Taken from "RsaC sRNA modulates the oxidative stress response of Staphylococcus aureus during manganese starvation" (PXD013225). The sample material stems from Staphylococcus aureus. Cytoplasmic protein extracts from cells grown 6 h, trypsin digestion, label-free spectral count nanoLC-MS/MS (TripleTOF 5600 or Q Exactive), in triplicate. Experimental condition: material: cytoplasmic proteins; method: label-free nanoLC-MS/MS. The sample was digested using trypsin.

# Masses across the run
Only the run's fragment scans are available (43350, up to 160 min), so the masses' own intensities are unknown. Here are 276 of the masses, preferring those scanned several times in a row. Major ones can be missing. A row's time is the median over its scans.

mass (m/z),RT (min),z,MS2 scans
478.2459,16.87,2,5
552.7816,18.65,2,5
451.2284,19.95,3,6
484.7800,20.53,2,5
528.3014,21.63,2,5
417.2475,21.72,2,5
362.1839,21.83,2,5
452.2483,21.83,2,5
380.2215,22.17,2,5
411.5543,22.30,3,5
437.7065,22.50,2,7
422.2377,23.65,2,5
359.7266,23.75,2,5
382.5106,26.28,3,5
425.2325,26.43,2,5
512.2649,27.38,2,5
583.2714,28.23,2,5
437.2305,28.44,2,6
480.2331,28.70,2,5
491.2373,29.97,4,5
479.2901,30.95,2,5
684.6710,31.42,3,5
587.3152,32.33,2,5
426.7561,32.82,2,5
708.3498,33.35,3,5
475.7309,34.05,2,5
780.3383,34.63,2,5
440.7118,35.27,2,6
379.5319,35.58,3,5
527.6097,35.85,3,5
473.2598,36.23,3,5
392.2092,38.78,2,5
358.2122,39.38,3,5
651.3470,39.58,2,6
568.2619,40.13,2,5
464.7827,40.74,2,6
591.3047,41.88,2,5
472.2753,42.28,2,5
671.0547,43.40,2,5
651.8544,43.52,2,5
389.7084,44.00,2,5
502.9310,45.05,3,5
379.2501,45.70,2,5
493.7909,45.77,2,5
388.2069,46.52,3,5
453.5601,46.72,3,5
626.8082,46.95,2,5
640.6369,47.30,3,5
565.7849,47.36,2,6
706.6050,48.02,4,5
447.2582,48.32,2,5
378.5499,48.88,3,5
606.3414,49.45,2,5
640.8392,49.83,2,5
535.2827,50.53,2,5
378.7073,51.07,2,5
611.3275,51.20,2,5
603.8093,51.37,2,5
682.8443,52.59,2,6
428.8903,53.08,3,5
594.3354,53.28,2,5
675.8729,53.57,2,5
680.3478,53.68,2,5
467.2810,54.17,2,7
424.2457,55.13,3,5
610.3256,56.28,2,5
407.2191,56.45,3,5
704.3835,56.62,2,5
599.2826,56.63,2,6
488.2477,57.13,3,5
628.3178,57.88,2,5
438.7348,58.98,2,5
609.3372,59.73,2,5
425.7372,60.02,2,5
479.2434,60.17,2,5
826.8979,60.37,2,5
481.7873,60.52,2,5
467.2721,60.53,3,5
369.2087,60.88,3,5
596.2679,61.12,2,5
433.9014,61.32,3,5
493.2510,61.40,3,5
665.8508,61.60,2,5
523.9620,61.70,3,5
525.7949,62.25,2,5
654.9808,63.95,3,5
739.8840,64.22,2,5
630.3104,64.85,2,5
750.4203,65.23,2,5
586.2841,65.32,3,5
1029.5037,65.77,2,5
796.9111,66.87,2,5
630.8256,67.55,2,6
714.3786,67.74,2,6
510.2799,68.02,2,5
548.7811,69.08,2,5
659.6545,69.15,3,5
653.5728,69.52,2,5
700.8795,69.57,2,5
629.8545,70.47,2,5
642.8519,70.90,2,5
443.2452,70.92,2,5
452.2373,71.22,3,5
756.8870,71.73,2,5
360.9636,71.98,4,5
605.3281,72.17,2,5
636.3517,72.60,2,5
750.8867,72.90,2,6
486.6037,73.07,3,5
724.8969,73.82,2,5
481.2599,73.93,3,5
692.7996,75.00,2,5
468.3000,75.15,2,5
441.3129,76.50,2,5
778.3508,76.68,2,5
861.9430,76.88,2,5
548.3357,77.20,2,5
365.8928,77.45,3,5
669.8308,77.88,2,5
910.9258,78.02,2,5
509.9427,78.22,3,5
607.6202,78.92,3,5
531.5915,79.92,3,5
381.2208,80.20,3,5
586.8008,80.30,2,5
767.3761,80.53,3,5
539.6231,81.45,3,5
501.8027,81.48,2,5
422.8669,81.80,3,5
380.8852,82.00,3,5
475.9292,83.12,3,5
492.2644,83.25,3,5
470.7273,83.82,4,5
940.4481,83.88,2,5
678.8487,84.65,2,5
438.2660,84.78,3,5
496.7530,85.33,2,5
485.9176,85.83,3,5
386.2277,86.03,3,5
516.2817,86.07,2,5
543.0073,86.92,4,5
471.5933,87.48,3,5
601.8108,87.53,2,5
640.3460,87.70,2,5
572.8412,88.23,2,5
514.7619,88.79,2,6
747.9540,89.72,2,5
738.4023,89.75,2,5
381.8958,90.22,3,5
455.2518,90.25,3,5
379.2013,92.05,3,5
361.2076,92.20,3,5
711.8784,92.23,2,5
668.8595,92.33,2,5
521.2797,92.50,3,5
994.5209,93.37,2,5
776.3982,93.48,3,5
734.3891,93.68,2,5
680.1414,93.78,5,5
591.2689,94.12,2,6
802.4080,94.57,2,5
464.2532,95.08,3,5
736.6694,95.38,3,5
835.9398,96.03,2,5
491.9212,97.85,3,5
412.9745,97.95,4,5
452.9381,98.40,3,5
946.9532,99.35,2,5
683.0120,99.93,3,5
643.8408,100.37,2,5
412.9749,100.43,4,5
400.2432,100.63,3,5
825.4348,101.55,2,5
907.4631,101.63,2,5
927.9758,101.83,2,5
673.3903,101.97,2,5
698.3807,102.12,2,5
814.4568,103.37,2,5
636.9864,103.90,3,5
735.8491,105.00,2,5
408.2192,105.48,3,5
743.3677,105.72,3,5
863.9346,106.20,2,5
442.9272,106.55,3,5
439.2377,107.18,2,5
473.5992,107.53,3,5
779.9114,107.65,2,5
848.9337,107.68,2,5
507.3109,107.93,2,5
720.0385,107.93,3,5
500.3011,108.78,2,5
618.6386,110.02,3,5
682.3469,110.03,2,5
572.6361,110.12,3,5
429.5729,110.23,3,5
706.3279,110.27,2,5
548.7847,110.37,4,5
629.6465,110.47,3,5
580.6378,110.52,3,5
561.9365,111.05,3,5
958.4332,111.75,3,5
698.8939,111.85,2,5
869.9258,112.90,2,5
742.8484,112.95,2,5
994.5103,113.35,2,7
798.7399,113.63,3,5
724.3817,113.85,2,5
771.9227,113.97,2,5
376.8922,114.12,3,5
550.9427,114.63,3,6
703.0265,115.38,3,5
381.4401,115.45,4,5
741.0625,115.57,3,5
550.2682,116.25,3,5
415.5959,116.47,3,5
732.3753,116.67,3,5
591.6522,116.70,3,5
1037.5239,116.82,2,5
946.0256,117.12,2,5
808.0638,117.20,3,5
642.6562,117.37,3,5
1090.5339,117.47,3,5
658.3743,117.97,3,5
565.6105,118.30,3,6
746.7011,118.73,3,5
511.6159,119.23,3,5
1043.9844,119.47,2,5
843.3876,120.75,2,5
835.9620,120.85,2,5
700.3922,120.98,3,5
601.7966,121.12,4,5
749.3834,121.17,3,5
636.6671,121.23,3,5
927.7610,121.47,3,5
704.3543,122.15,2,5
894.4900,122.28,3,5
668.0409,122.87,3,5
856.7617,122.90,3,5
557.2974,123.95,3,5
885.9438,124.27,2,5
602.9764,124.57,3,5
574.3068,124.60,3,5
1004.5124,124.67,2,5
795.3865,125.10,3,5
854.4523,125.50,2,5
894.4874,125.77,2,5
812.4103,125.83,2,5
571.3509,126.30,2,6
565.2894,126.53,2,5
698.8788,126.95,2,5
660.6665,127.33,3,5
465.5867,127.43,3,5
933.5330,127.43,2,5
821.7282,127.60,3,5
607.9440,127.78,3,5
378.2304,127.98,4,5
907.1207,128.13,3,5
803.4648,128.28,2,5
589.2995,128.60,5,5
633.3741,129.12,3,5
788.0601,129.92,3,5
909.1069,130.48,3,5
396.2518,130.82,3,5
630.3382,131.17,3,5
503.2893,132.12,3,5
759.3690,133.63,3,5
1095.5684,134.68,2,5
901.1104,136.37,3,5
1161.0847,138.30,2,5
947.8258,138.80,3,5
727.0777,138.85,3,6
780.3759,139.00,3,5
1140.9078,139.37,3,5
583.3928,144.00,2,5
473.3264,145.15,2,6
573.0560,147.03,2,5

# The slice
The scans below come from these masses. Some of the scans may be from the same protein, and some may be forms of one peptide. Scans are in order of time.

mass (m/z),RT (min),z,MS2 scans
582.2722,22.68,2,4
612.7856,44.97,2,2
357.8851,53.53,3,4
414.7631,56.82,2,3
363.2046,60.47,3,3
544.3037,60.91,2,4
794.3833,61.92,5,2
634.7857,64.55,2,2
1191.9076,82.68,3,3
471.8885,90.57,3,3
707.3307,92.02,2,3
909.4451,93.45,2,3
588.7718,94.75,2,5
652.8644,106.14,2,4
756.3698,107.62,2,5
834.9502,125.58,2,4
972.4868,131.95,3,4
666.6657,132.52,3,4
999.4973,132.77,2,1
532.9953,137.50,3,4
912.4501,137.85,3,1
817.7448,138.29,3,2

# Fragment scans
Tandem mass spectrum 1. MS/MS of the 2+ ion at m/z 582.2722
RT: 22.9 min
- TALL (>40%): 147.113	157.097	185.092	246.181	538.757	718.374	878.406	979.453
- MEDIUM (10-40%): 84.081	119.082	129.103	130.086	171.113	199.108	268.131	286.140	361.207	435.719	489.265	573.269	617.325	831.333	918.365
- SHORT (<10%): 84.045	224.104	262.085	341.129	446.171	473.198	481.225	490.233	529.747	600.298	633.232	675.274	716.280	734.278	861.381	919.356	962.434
Proposed peptides: {"SPTC[+57.0215]TQQDVK": "99%"}
Source protein: Probable manganese-dependent inorganic pyrophosphatase (ppaC, P65752)
Peak labels:
84.05  imm(Q-NH3)
84.08  imm(K-NH3)
129.10  y1-H2O
130.09  y1-NH3
147.11  y1
157.10  a2
171.11  internal PT-CO
185.09  b2
199.11  internal PT
246.18  y2
262.09  internal TC[+57.0215]
268.13  b3-H2O
286.14  b3
361.21  y3
446.17  b4
473.20  internal TQQD
481.23  y8-H2O^2
489.27  y4
490.23  y8^2
529.75  y9-H2O^2
538.76  y9^2
573.27  p-H2O^2
600.30  y5-NH3
617.33  y5
675.27  b6
718.37  y6
861.38  y7-NH3
878.41  y7
918.37  b8
962.43  y8-NH3
979.45  y8

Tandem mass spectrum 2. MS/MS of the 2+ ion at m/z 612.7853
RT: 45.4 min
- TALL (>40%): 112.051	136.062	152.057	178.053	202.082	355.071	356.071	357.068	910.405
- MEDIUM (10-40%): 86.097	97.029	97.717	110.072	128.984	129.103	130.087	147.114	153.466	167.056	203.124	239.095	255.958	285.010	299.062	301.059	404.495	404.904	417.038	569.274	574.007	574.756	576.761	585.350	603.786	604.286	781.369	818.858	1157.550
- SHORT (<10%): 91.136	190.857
Proposed peptides: no reliable match

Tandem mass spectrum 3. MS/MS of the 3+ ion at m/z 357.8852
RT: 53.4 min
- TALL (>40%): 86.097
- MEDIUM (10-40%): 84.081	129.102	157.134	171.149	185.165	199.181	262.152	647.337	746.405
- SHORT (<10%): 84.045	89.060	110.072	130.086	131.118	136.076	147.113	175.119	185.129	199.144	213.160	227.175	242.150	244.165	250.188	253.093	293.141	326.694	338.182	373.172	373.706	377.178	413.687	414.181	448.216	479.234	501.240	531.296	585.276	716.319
Proposed peptides: {"ILVVGAEKDK": "90%"}
Source protein: Probable manganese-dependent inorganic pyrophosphatase (ppaC, P65752)
Peak labels:
84.05  imm(E-H2O)
84.08  imm(K-NH3)
86.10  imm(L/I)
129.10  y1-H2O
130.09  y1-NH3
147.11  y1
171.15  internal VV-CO
185.17  internal LV-CO
199.14  internal VV
199.18  a2
213.16  internal LV
227.18  b2
373.17  internal EKD
373.71  y7^2
647.34  y6
746.41  y7

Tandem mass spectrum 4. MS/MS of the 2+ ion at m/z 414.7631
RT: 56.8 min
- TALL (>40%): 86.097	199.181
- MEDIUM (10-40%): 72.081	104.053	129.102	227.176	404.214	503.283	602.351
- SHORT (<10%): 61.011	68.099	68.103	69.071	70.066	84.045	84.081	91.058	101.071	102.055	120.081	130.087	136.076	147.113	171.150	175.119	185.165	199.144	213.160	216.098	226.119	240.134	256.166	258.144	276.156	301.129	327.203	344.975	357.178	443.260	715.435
Against scan 3, this peptide measures about 243.12 Da lighter. The peaks in common include scan 3's b2 and y1. Shifted by that mass: that scan's y6 to 404.21 (y4 here), y7 to 503.28 (y5 here).
Proposed peptides: {"ILVVGAEK": "95%"}
Source protein: Probable manganese-dependent inorganic pyrophosphatase (ppaC, P65752)
Peak labels:
72.08  imm(V)
84.05  imm(E-H2O)
84.08  imm(K-NH3)
86.10  imm(L/I)
102.06  imm(E)
129.10  y1-H2O
130.09  y1-NH3
147.11  y1
171.15  internal VV-CO
185.17  internal LV-CO
199.14  internal VV
199.18  a2
213.16  internal LV
227.18  b2
256.17  internal VVG
258.14  y2-H2O
276.16  y2
327.20  internal VVGA
357.18  internal VGAE
404.21  y4
503.28  y5
602.35  y6
715.44  y7

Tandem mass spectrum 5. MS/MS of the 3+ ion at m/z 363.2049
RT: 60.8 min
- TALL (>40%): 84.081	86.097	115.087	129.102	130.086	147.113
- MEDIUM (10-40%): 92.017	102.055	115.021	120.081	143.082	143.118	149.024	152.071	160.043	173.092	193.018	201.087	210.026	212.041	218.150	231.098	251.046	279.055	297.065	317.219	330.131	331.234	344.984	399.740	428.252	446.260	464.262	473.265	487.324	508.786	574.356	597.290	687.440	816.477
Proposed peptides: {"AAEELKDIAK": "99%"}
Source protein: Probable manganese-dependent inorganic pyrophosphatase (ppaC, P65752)
Peak labels:
84.08  imm(K-NH3)
86.10  imm(L/I)
102.06  imm(E)
115.09  a2
129.10  y1-H2O
130.09  y1-NH3
143.08  b2
147.11  y1
173.09  internal AE-CO
201.09  internal AE
218.15  y2
330.13  internal AEE
331.23  y3
399.74  y7-H2O^2
428.25  y4-H2O
446.26  y4
464.26  y8-H2O^2
473.27  y8^2
508.79  y9^2
574.36  y5
687.44  y6
816.48  y7

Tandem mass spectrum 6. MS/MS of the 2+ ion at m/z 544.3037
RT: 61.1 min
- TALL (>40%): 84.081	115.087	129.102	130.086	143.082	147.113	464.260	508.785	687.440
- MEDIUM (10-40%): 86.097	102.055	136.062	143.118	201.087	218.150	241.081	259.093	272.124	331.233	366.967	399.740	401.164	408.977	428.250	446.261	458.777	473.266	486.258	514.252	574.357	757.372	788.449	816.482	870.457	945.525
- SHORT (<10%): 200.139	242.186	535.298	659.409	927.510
The same neutral mass as scan 5, in a different charge state and at about the same time. Recurring here: scan 5's y2, y3, y4, y5, y6, y7, y8^2 and y9^2.
Proposed peptides: {"AAEELKDIAK": "99%"}
Source protein: Probable manganese-dependent inorganic pyrophosphatase (ppaC, P65752)
Peak labels:
84.08  imm(K-NH3)
86.10  imm(L/I)
102.06  imm(E)
115.09  a2
129.10  y1-H2O
130.09  y1-NH3
143.08  b2
147.11  y1
200.14  y2-H2O
201.09  internal AE
218.15  y2
241.08  internal EE-H2O
242.19  internal LK
259.09  internal EE
272.12  b3
331.23  y3
399.74  y7-H2O^2
401.16  b4
428.25  y4-H2O
446.26  y4
464.26  y8-H2O^2
473.27  y8^2
486.26  a5
508.79  y9^2
514.25  b5
535.30  p-H2O^2
574.36  y5
687.44  y6
757.37  b7
816.48  y7
870.46  b8
927.51  y8-H2O
945.53  y8

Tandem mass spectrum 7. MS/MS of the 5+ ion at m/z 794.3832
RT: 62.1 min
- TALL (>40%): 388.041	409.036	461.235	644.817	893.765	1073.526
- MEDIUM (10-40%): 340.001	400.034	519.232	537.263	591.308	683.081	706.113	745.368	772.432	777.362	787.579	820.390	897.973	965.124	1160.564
Proposed peptides: no peptide assigned

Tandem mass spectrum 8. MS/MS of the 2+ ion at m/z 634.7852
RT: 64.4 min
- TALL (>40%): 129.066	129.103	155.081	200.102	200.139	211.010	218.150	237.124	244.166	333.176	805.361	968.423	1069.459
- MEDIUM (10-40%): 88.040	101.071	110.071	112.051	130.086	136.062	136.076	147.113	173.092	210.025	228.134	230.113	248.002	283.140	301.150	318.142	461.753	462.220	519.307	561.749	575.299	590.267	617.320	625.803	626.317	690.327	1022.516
Proposed peptides: {"AGATYDDIEDAK": "99%"}
Source protein: Serine-protein kinase RsbW (rsbW, P0C1V2)
Peak labels:
88.04  imm(D)
101.07  a2
129.07  b2
129.10  y1-H2O
130.09  y1-NH3
136.08  imm(Y)
147.11  y1
155.08  internal AT-H2O
173.09  internal AT
200.10  b3
200.14  y2-H2O
218.15  y2
230.11  internal GAT
283.14  b4-H2O
301.15  b4
333.18  y3
462.22  y4
561.75  y10-H2O^2
575.30  y5
590.27  y11-H2O^2
690.33  y6
805.36  y7
968.42  y8
1069.46  y9

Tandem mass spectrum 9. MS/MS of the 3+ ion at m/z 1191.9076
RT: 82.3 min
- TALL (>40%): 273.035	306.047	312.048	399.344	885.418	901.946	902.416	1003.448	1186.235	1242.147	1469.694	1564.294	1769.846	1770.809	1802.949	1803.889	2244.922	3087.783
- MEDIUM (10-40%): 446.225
Proposed peptides: no reliable match

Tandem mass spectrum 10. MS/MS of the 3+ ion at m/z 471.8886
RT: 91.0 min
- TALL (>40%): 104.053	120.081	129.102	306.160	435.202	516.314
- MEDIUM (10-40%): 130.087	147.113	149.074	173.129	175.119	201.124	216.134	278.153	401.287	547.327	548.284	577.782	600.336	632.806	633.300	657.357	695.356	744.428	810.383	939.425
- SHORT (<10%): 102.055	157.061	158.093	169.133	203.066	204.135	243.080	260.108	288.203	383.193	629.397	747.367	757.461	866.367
Proposed peptides: {"MQSKEDFIEMR": "99%"}
Source protein: Serine-protein kinase RsbW (rsbW, P0C1V2)
Peak labels:
102.06  imm(E)
104.05  imm(M)
120.08  imm(F)
158.09  y1-NH3
175.12  y1
216.13  internal SK
243.08  b2-NH3
260.11  b2
306.16  y2
435.20  y3
548.28  y4
577.78  y9^2
632.81  y10-H2O^2
633.30  y10-NH3^2
695.36  y5
810.38  y6
866.37  b7
939.43  y7

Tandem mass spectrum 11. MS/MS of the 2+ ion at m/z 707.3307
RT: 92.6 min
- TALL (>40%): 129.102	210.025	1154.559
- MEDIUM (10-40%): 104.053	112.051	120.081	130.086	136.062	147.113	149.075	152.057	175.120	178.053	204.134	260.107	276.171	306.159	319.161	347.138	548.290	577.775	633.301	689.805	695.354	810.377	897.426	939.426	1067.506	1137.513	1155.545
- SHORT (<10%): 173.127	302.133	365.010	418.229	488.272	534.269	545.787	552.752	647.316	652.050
Same neutral mass as scan 10, at another charge, but 2 min later. Recurring here: that scan's b2, y1, y2, y4, y5, y6, y7 and y9^2.
Proposed peptides: {"MQSKEDFIEMR": "99%"}
Source protein: Serine-protein kinase RsbW (rsbW, P0C1V2)
Peak labels:
104.05  imm(M)
120.08  imm(F)
175.12  y1
260.11  b2
306.16  y2
347.14  b3
534.27  y8^2
548.29  y4
577.78  y9^2
633.30  y10-NH3^2
695.35  y5
810.38  y6
939.43  y7
1067.51  y8
1137.51  y9-NH3
1154.56  y9

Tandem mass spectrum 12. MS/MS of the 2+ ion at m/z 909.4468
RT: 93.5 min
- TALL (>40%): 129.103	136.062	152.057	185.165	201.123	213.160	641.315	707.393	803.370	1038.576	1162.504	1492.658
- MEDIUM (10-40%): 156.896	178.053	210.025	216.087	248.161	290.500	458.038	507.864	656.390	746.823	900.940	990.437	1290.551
Proposed peptides: {"IVISDKGDSFDYETTK": "90%"}
Source protein: Serine-protein kinase RsbW (rsbW, P0C1V2)
Peak labels:
129.10  y1-H2O
185.17  a2
201.12  internal IS
213.16  b2
248.16  y2
641.32  y5
656.39  b6
746.82  y13^2
803.37  y14^2
900.94  p-NH3^2
990.44  y8
1162.50  y10
1492.66  y13

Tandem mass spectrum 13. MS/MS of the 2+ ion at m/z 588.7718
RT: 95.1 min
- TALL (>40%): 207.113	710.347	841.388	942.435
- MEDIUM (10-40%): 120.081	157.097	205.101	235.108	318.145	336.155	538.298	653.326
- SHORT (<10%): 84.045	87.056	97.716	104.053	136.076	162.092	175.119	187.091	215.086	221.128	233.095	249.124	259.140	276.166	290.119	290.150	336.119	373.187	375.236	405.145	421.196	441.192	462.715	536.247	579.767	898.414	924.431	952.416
Proposed peptides: {"SFTMGDYVTR": "99%"}
Source protein: Probable manganese-dependent inorganic pyrophosphatase (ppaC, P65752)
Peak labels:
104.05  imm(M)
120.08  imm(F)
136.08  imm(Y)
175.12  y1
205.10  internal TM-CO
207.11  a2
215.09  internal TM-H2O
221.13  internal FT-CO
233.10  internal TM
235.11  b2
249.12  internal FT
259.14  y2-NH3
276.17  y2
290.12  internal TMG
318.15  b3-H2O
336.12  internal GDY
336.16  b3
375.24  y3
405.15  internal TMGD
421.20  y7^2
462.72  y8-H2O^2
536.25  y9-H2O^2
538.30  y4
579.77  p-H2O^2
653.33  y5
710.35  y6
841.39  y7
924.43  y8-H2O
942.44  y8

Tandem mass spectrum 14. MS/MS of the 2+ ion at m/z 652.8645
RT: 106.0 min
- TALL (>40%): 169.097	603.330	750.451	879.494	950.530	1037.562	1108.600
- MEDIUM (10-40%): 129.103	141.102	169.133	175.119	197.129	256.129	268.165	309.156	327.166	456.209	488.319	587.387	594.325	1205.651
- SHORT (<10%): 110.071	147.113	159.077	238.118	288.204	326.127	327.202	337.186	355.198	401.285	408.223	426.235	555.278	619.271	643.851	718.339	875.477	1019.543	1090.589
Proposed peptides: {"VPASAEYVSLIR": "99%"}
Source protein: Serine-protein kinase RsbW (rsbW, P0C1V2)
Peak labels:
141.10  internal PA-CO
159.08  internal AS
169.10  internal PA
169.13  a2
175.12  y1
197.13  b2
238.12  internal PAS-H2O
256.13  internal PAS
268.17  b3
288.20  y2
327.17  internal PASA
327.20  a4
337.19  b4-H2O
355.20  b4
401.29  y3
408.22  b5-H2O
426.24  b5
456.21  internal PASAE
488.32  y4
555.28  b6
587.39  y5
594.33  y11-H2O^2
603.33  y11^2
619.27  internal PASAEY
718.34  b7
750.45  y6
879.49  y7
950.53  y8
1019.54  y9-H2O
1037.56  y9
1090.59  y10-H2O
1108.60  y10
1205.65  y11

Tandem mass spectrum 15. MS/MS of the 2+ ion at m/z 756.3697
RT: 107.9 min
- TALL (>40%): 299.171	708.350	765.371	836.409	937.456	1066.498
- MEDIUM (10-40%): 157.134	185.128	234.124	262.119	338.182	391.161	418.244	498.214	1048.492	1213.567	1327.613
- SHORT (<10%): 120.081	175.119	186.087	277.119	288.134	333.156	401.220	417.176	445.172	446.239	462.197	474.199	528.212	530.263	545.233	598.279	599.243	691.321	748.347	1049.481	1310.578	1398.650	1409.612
Proposed peptides: {"IANFETAGPLC[+57.0215]YR": "99%"}
Source protein: Probable manganese-dependent inorganic pyrophosphatase (ppaC, P65752)
Peak labels:
120.08  imm(F)
157.13  a2
175.12  y1
185.13  b2
186.09  internal AN
234.12  internal NF-CO
262.12  internal NF
277.12  internal FE
299.17  b3
333.16  internal ANF
338.18  y2
391.16  internal NFE
418.24  a4
446.24  b4
462.20  internal ANFE
498.21  y3
598.28  y10-H2O^2
691.32  y5-NH3
708.35  y5
748.35  y6-NH3
765.37  y6
836.41  y7
937.46  y8
1048.49  y9-H2O
1049.48  y9-NH3
1066.50  y9
1213.57  y10
1310.58  y11-NH3
1327.61  y11
1398.65  y12

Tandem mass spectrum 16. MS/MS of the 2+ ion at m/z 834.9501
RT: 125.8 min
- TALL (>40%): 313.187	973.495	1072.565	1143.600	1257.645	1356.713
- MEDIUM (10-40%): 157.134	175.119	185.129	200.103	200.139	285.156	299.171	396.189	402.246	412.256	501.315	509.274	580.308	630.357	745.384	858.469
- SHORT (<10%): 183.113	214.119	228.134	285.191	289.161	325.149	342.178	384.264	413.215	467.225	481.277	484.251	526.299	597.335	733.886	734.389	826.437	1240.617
Proposed peptides: {"IAQVNAVDLDEVLNR": "99%"}
Source protein: Probable manganese-dependent inorganic pyrophosphatase (ppaC, P65752)
Peak labels:
157.13  a2
175.12  y1
185.13  b2
200.10  internal AQ
200.14  internal QV-CO
214.12  internal VN
228.13  internal QV
285.16  internal VNA
285.19  a3
289.16  y2
299.17  internal AQV
313.19  b3
342.18  internal QVN
402.25  y3
412.26  b4
413.22  internal AQVN
501.32  y4
509.27  b5-NH3
526.30  b5
580.31  b6-NH3
597.34  b6
630.36  y5
733.89  y13-H2O^2
734.39  y13-H2O^2+i
745.38  y6
826.44  p-NH3^2
858.47  y7
973.50  y8
1072.57  y9
1143.60  y10
1240.62  y11-NH3
1257.65  y11
1356.71  y12

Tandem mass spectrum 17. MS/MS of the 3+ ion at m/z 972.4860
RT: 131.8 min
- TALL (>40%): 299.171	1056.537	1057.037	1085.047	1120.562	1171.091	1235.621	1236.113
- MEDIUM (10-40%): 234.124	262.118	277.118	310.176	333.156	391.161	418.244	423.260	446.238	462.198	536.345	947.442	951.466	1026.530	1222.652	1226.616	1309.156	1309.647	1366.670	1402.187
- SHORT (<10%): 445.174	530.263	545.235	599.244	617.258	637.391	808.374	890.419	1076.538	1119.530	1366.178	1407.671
Proposed peptides: {"IANFETAGPLC[+57.0215]YRAEPVGC[+57.0215]TATILYK": "99%"}
Source protein: Probable manganese-dependent inorganic pyrophosphatase (ppaC, P65752)
Peak labels:
234.12  internal NF-CO
262.12  internal NF
277.12  internal FE
299.17  b3
310.18  y2
333.16  internal ANF
391.16  internal NFE
418.24  a4
423.26  y3
446.24  b4
462.20  internal ANFE
536.35  y4
637.39  y5
951.47  y16^2
1026.53  y9
1056.54  y18^2
1057.04  y18^2+i
1076.54  y19-NH3^2
1085.05  y19^2
1120.56  y20^2
1171.09  y21^2
1222.65  y11
1226.62  y22-H2O^2
1235.62  y22^2
1236.11  y22^2+i
1309.16  y23^2
1309.65  y23^2+i
1366.18  y24^2
1366.67  y24^2+i

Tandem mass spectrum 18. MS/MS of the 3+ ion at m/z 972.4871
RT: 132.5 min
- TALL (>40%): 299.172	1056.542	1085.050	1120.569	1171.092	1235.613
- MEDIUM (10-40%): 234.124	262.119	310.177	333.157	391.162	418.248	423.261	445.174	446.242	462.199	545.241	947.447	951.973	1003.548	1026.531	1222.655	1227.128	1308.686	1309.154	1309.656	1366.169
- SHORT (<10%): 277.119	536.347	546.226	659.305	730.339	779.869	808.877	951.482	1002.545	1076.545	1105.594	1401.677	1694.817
The same precursor as scan 17. Recurring here: scan 17's y11, y18^2, y19^2, y20^2, y21^2, y22^2, y23^2 and y24^2.
Proposed peptides: {"IANFETAGPLC[+57.0215]YRAEPVGC[+57.0215]TATILYK": "99%"}
Source protein: Probable manganese-dependent inorganic pyrophosphatase (ppaC, P65752)
Peak labels:
234.12  internal NF-CO
262.12  internal NF
277.12  internal FE
299.17  b3
310.18  y2
333.16  internal ANF
391.16  internal NFE
418.25  a4
423.26  y3
446.24  b4
462.20  internal ANFE
536.35  y4
659.31  b6-NH3
730.34  b7-NH3
1026.53  y9
1056.54  y18^2
1076.55  y19-NH3^2
1085.05  y19^2
1120.57  y20^2
1171.09  y21^2
1222.66  y11
1235.61  y22^2
1309.15  y23^2
1309.66  y23^2+i
1366.17  y24^2
1401.68  y25^2

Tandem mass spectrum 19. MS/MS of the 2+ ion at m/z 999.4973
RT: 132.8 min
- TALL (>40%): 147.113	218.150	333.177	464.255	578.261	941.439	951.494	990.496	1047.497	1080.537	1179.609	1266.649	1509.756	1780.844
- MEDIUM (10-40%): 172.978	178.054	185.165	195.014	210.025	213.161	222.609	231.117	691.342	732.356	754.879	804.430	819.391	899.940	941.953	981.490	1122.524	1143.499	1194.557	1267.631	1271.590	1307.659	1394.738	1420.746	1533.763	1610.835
Proposed peptides: {"AGASTTDKSVEFLLNMDAK": "99%"}
Source protein: Probable manganese-dependent inorganic pyrophosphatase (ppaC, P65752)
Peak labels:
147.11  y1
218.15  y2
333.18  y3
578.26  y5
691.34  y6
732.36  b8
804.43  y7
819.39  b9
899.94  y16^2
951.49  y8
990.50  p-H2O^2
1047.50  b11
1080.54  y9
1179.61  y10
1194.56  b12
1266.65  y11
1307.66  b13
1394.74  y12
1420.75  b14
1509.76  y13
1610.84  y14
1780.84  b17

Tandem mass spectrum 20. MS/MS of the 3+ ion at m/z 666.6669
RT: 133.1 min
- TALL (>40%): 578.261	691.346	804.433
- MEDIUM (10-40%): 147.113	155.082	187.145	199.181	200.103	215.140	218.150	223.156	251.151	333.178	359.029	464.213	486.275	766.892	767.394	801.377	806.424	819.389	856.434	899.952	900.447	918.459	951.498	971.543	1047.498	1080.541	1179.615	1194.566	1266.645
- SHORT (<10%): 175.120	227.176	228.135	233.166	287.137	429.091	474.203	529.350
The same neutral mass as scan 19, at another charge and at about the same time. Recurring here: scan 19's y5, y6, y7, y8, y9, y10, y11 and y16^2.
Proposed peptides: {"AGASTTDKSVEFLLNMDAK": "99%"}
Source protein: Probable manganese-dependent inorganic pyrophosphatase (ppaC, P65752)
Peak labels:
147.11  y1
199.18  internal LL-CO
200.10  b3
218.15  y2
227.18  internal LL
228.14  internal LN
287.14  b4
333.18  y3
464.21  y4
474.20  internal LNMD
578.26  y5
691.35  y6
801.38  b9-H2O
804.43  y7
819.39  b9
856.43  y15^2
899.95  y16^2
900.45  b10-H2O
918.46  b10
951.50  y8
1047.50  b11
1080.54  y9
1179.62  y10
1194.57  b12
1266.65  y11

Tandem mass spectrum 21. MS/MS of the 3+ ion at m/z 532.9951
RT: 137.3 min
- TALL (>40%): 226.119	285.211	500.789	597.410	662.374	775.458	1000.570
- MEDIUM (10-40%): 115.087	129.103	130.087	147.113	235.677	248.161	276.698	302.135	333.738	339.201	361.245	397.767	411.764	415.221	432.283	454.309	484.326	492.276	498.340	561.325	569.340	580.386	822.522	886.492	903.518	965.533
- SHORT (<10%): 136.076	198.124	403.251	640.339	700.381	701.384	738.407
Proposed peptides: {"KKQIVPQITEALTK": "99%"}
Source protein: Probable manganese-dependent inorganic pyrophosphatase (ppaC, P65752)
Peak labels:
129.10  b2^2
130.09  y1-NH3
147.11  y1
198.12  internal PQ-CO
226.12  internal PQ
248.16  y2
302.14  internal TEA
339.20  internal PQI
361.25  y3
403.25  b7-NH3^2
411.76  b7^2
415.22  internal ITEA
432.28  y4
492.28  y9-NH3^2
498.34  b4
500.79  y9^2
561.33  y5
580.39  b5-NH3
597.41  b5
662.37  y6
775.46  y7
822.52  b7
886.49  y8-NH3
903.52  y8
1000.57  y9

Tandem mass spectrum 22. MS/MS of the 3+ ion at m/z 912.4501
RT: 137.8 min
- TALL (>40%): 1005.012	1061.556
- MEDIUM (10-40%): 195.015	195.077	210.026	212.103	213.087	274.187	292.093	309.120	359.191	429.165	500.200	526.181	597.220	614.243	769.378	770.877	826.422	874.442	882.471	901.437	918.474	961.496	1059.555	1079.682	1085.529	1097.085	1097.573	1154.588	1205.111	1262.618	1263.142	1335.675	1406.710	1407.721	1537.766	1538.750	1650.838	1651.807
Proposed peptides: {"NPDTDAISSAIIMAEFEQLRGNSGAK": "99%"}
Source protein: Probable manganese-dependent inorganic pyrophosphatase (ppaC, P65752)
Peak labels:
195.08  b2-NH3
212.10  b2
213.09  internal PD
309.12  b3-H2O
429.17  internal PDTD
500.20  internal PDTDA
526.18  b5-NH3
597.22  b6-NH3
614.24  b6
769.38  y14^2
874.44  y25^3
882.47  y16^2
961.50  y18^2
1005.01  y19^2
1059.56  y10
1061.56  y20^2
1085.53  b11
1097.09  y21^2
1154.59  y22^2
1205.11  y23^2
1262.62  y24^2
1335.68  y12
1406.71  y13
1407.72  y13+i
1537.77  y14
1650.84  y15

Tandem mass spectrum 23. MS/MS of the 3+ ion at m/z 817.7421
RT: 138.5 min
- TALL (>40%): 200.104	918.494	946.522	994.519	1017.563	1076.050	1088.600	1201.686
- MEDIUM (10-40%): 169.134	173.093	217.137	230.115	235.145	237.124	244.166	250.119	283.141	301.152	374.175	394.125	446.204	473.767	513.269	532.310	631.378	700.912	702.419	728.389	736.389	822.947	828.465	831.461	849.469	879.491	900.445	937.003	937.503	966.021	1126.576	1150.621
Proposed peptides: {"AGATYDDIEDAKIAVSEAVTNAVK": "90%"}
Source protein: Serine-protein kinase RsbW (rsbW, P0C1V2)
Peak labels:
173.09  internal AT
200.10  b3
230.12  internal GAT
283.14  b4-H2O
301.15  b4
394.13  internal YDD
446.20  b5-H2O
532.31  y5
631.38  y6
700.91  y14^2
702.42  y7
822.95  y16^2
831.46  y8
879.49  y17^2
918.49  y9
937.00  y18^2
937.50  y18^2+i
994.52  y19^2
1017.56  y10
1076.05  y20^2
1088.60  y11
1126.58  y21^2
1201.69  y12
Likely interfering peptide: LADSEVLVC[+57.0215]TVIGFPLGASTTATK/3 at m/z 817.43, with b7 728.39, y8 736.39, y9 849.47, y10 946.52, y12 1150.62

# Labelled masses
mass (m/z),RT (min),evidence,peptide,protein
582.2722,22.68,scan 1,SPTC[+57.0215]TQQDVK,ppaC
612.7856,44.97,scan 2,unlabelled,-
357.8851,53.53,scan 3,ILVVGAEKDK,ppaC
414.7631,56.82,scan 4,ILVVGAEK,ppaC
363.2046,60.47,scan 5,AAEELKDIAK,ppaC
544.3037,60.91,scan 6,AAEELKDIAK,ppaC
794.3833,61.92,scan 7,unlabelled,-
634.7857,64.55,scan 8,AGATYDDIEDAK,rsbW
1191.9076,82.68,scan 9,unlabelled,-
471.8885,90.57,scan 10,MQSKEDFIEMR,rsbW
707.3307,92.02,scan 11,MQSKEDFIEMR,rsbW
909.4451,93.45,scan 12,IVISDKGDSFDYETTK,rsbW
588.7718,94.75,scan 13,SFTMGDYVTR,ppaC
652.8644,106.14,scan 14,VPASAEYVSLIR,rsbW
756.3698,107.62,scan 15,IANFETAGPLC[+57.0215]YR,ppaC
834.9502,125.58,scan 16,IAQVNAVDLDEVLNR,ppaC
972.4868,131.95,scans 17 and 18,IANFETAGPLC[+57.0215]YRAEPVGC[+57.0215]TATILYK,ppaC
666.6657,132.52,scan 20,AGASTTDKSVEFLLNMDAK,ppaC
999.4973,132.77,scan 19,AGASTTDKSVEFLLNMDAK,ppaC
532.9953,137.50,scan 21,KKQIVPQITEALTK,ppaC
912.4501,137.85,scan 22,NPDTDAISSAIIMAEFEQLRGNSGAK,ppaC
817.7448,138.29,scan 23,AGATYDDIEDAKIAVSEAVTNAVK,rsbW

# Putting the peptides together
- Scans 1, 3, 4, 5, 6, 13, 15, 16, 17, 18, 19, 20, 21 and 22: 11 peptides of Probable manganese-dependent inorganic pyrophosphatase (ppaC, P65752). These scans cover residues 11-36, 100-125, 155-174, 187-230, 264-273 and 296-309 of its 309 residues.
- Scans 8, 10, 11, 12, 14 and 23: 5 peptides of Serine-protein kinase RsbW (rsbW, P0C1V2). These scans cover residues 1-23, 33-56 and 81-96 of its 159 residues.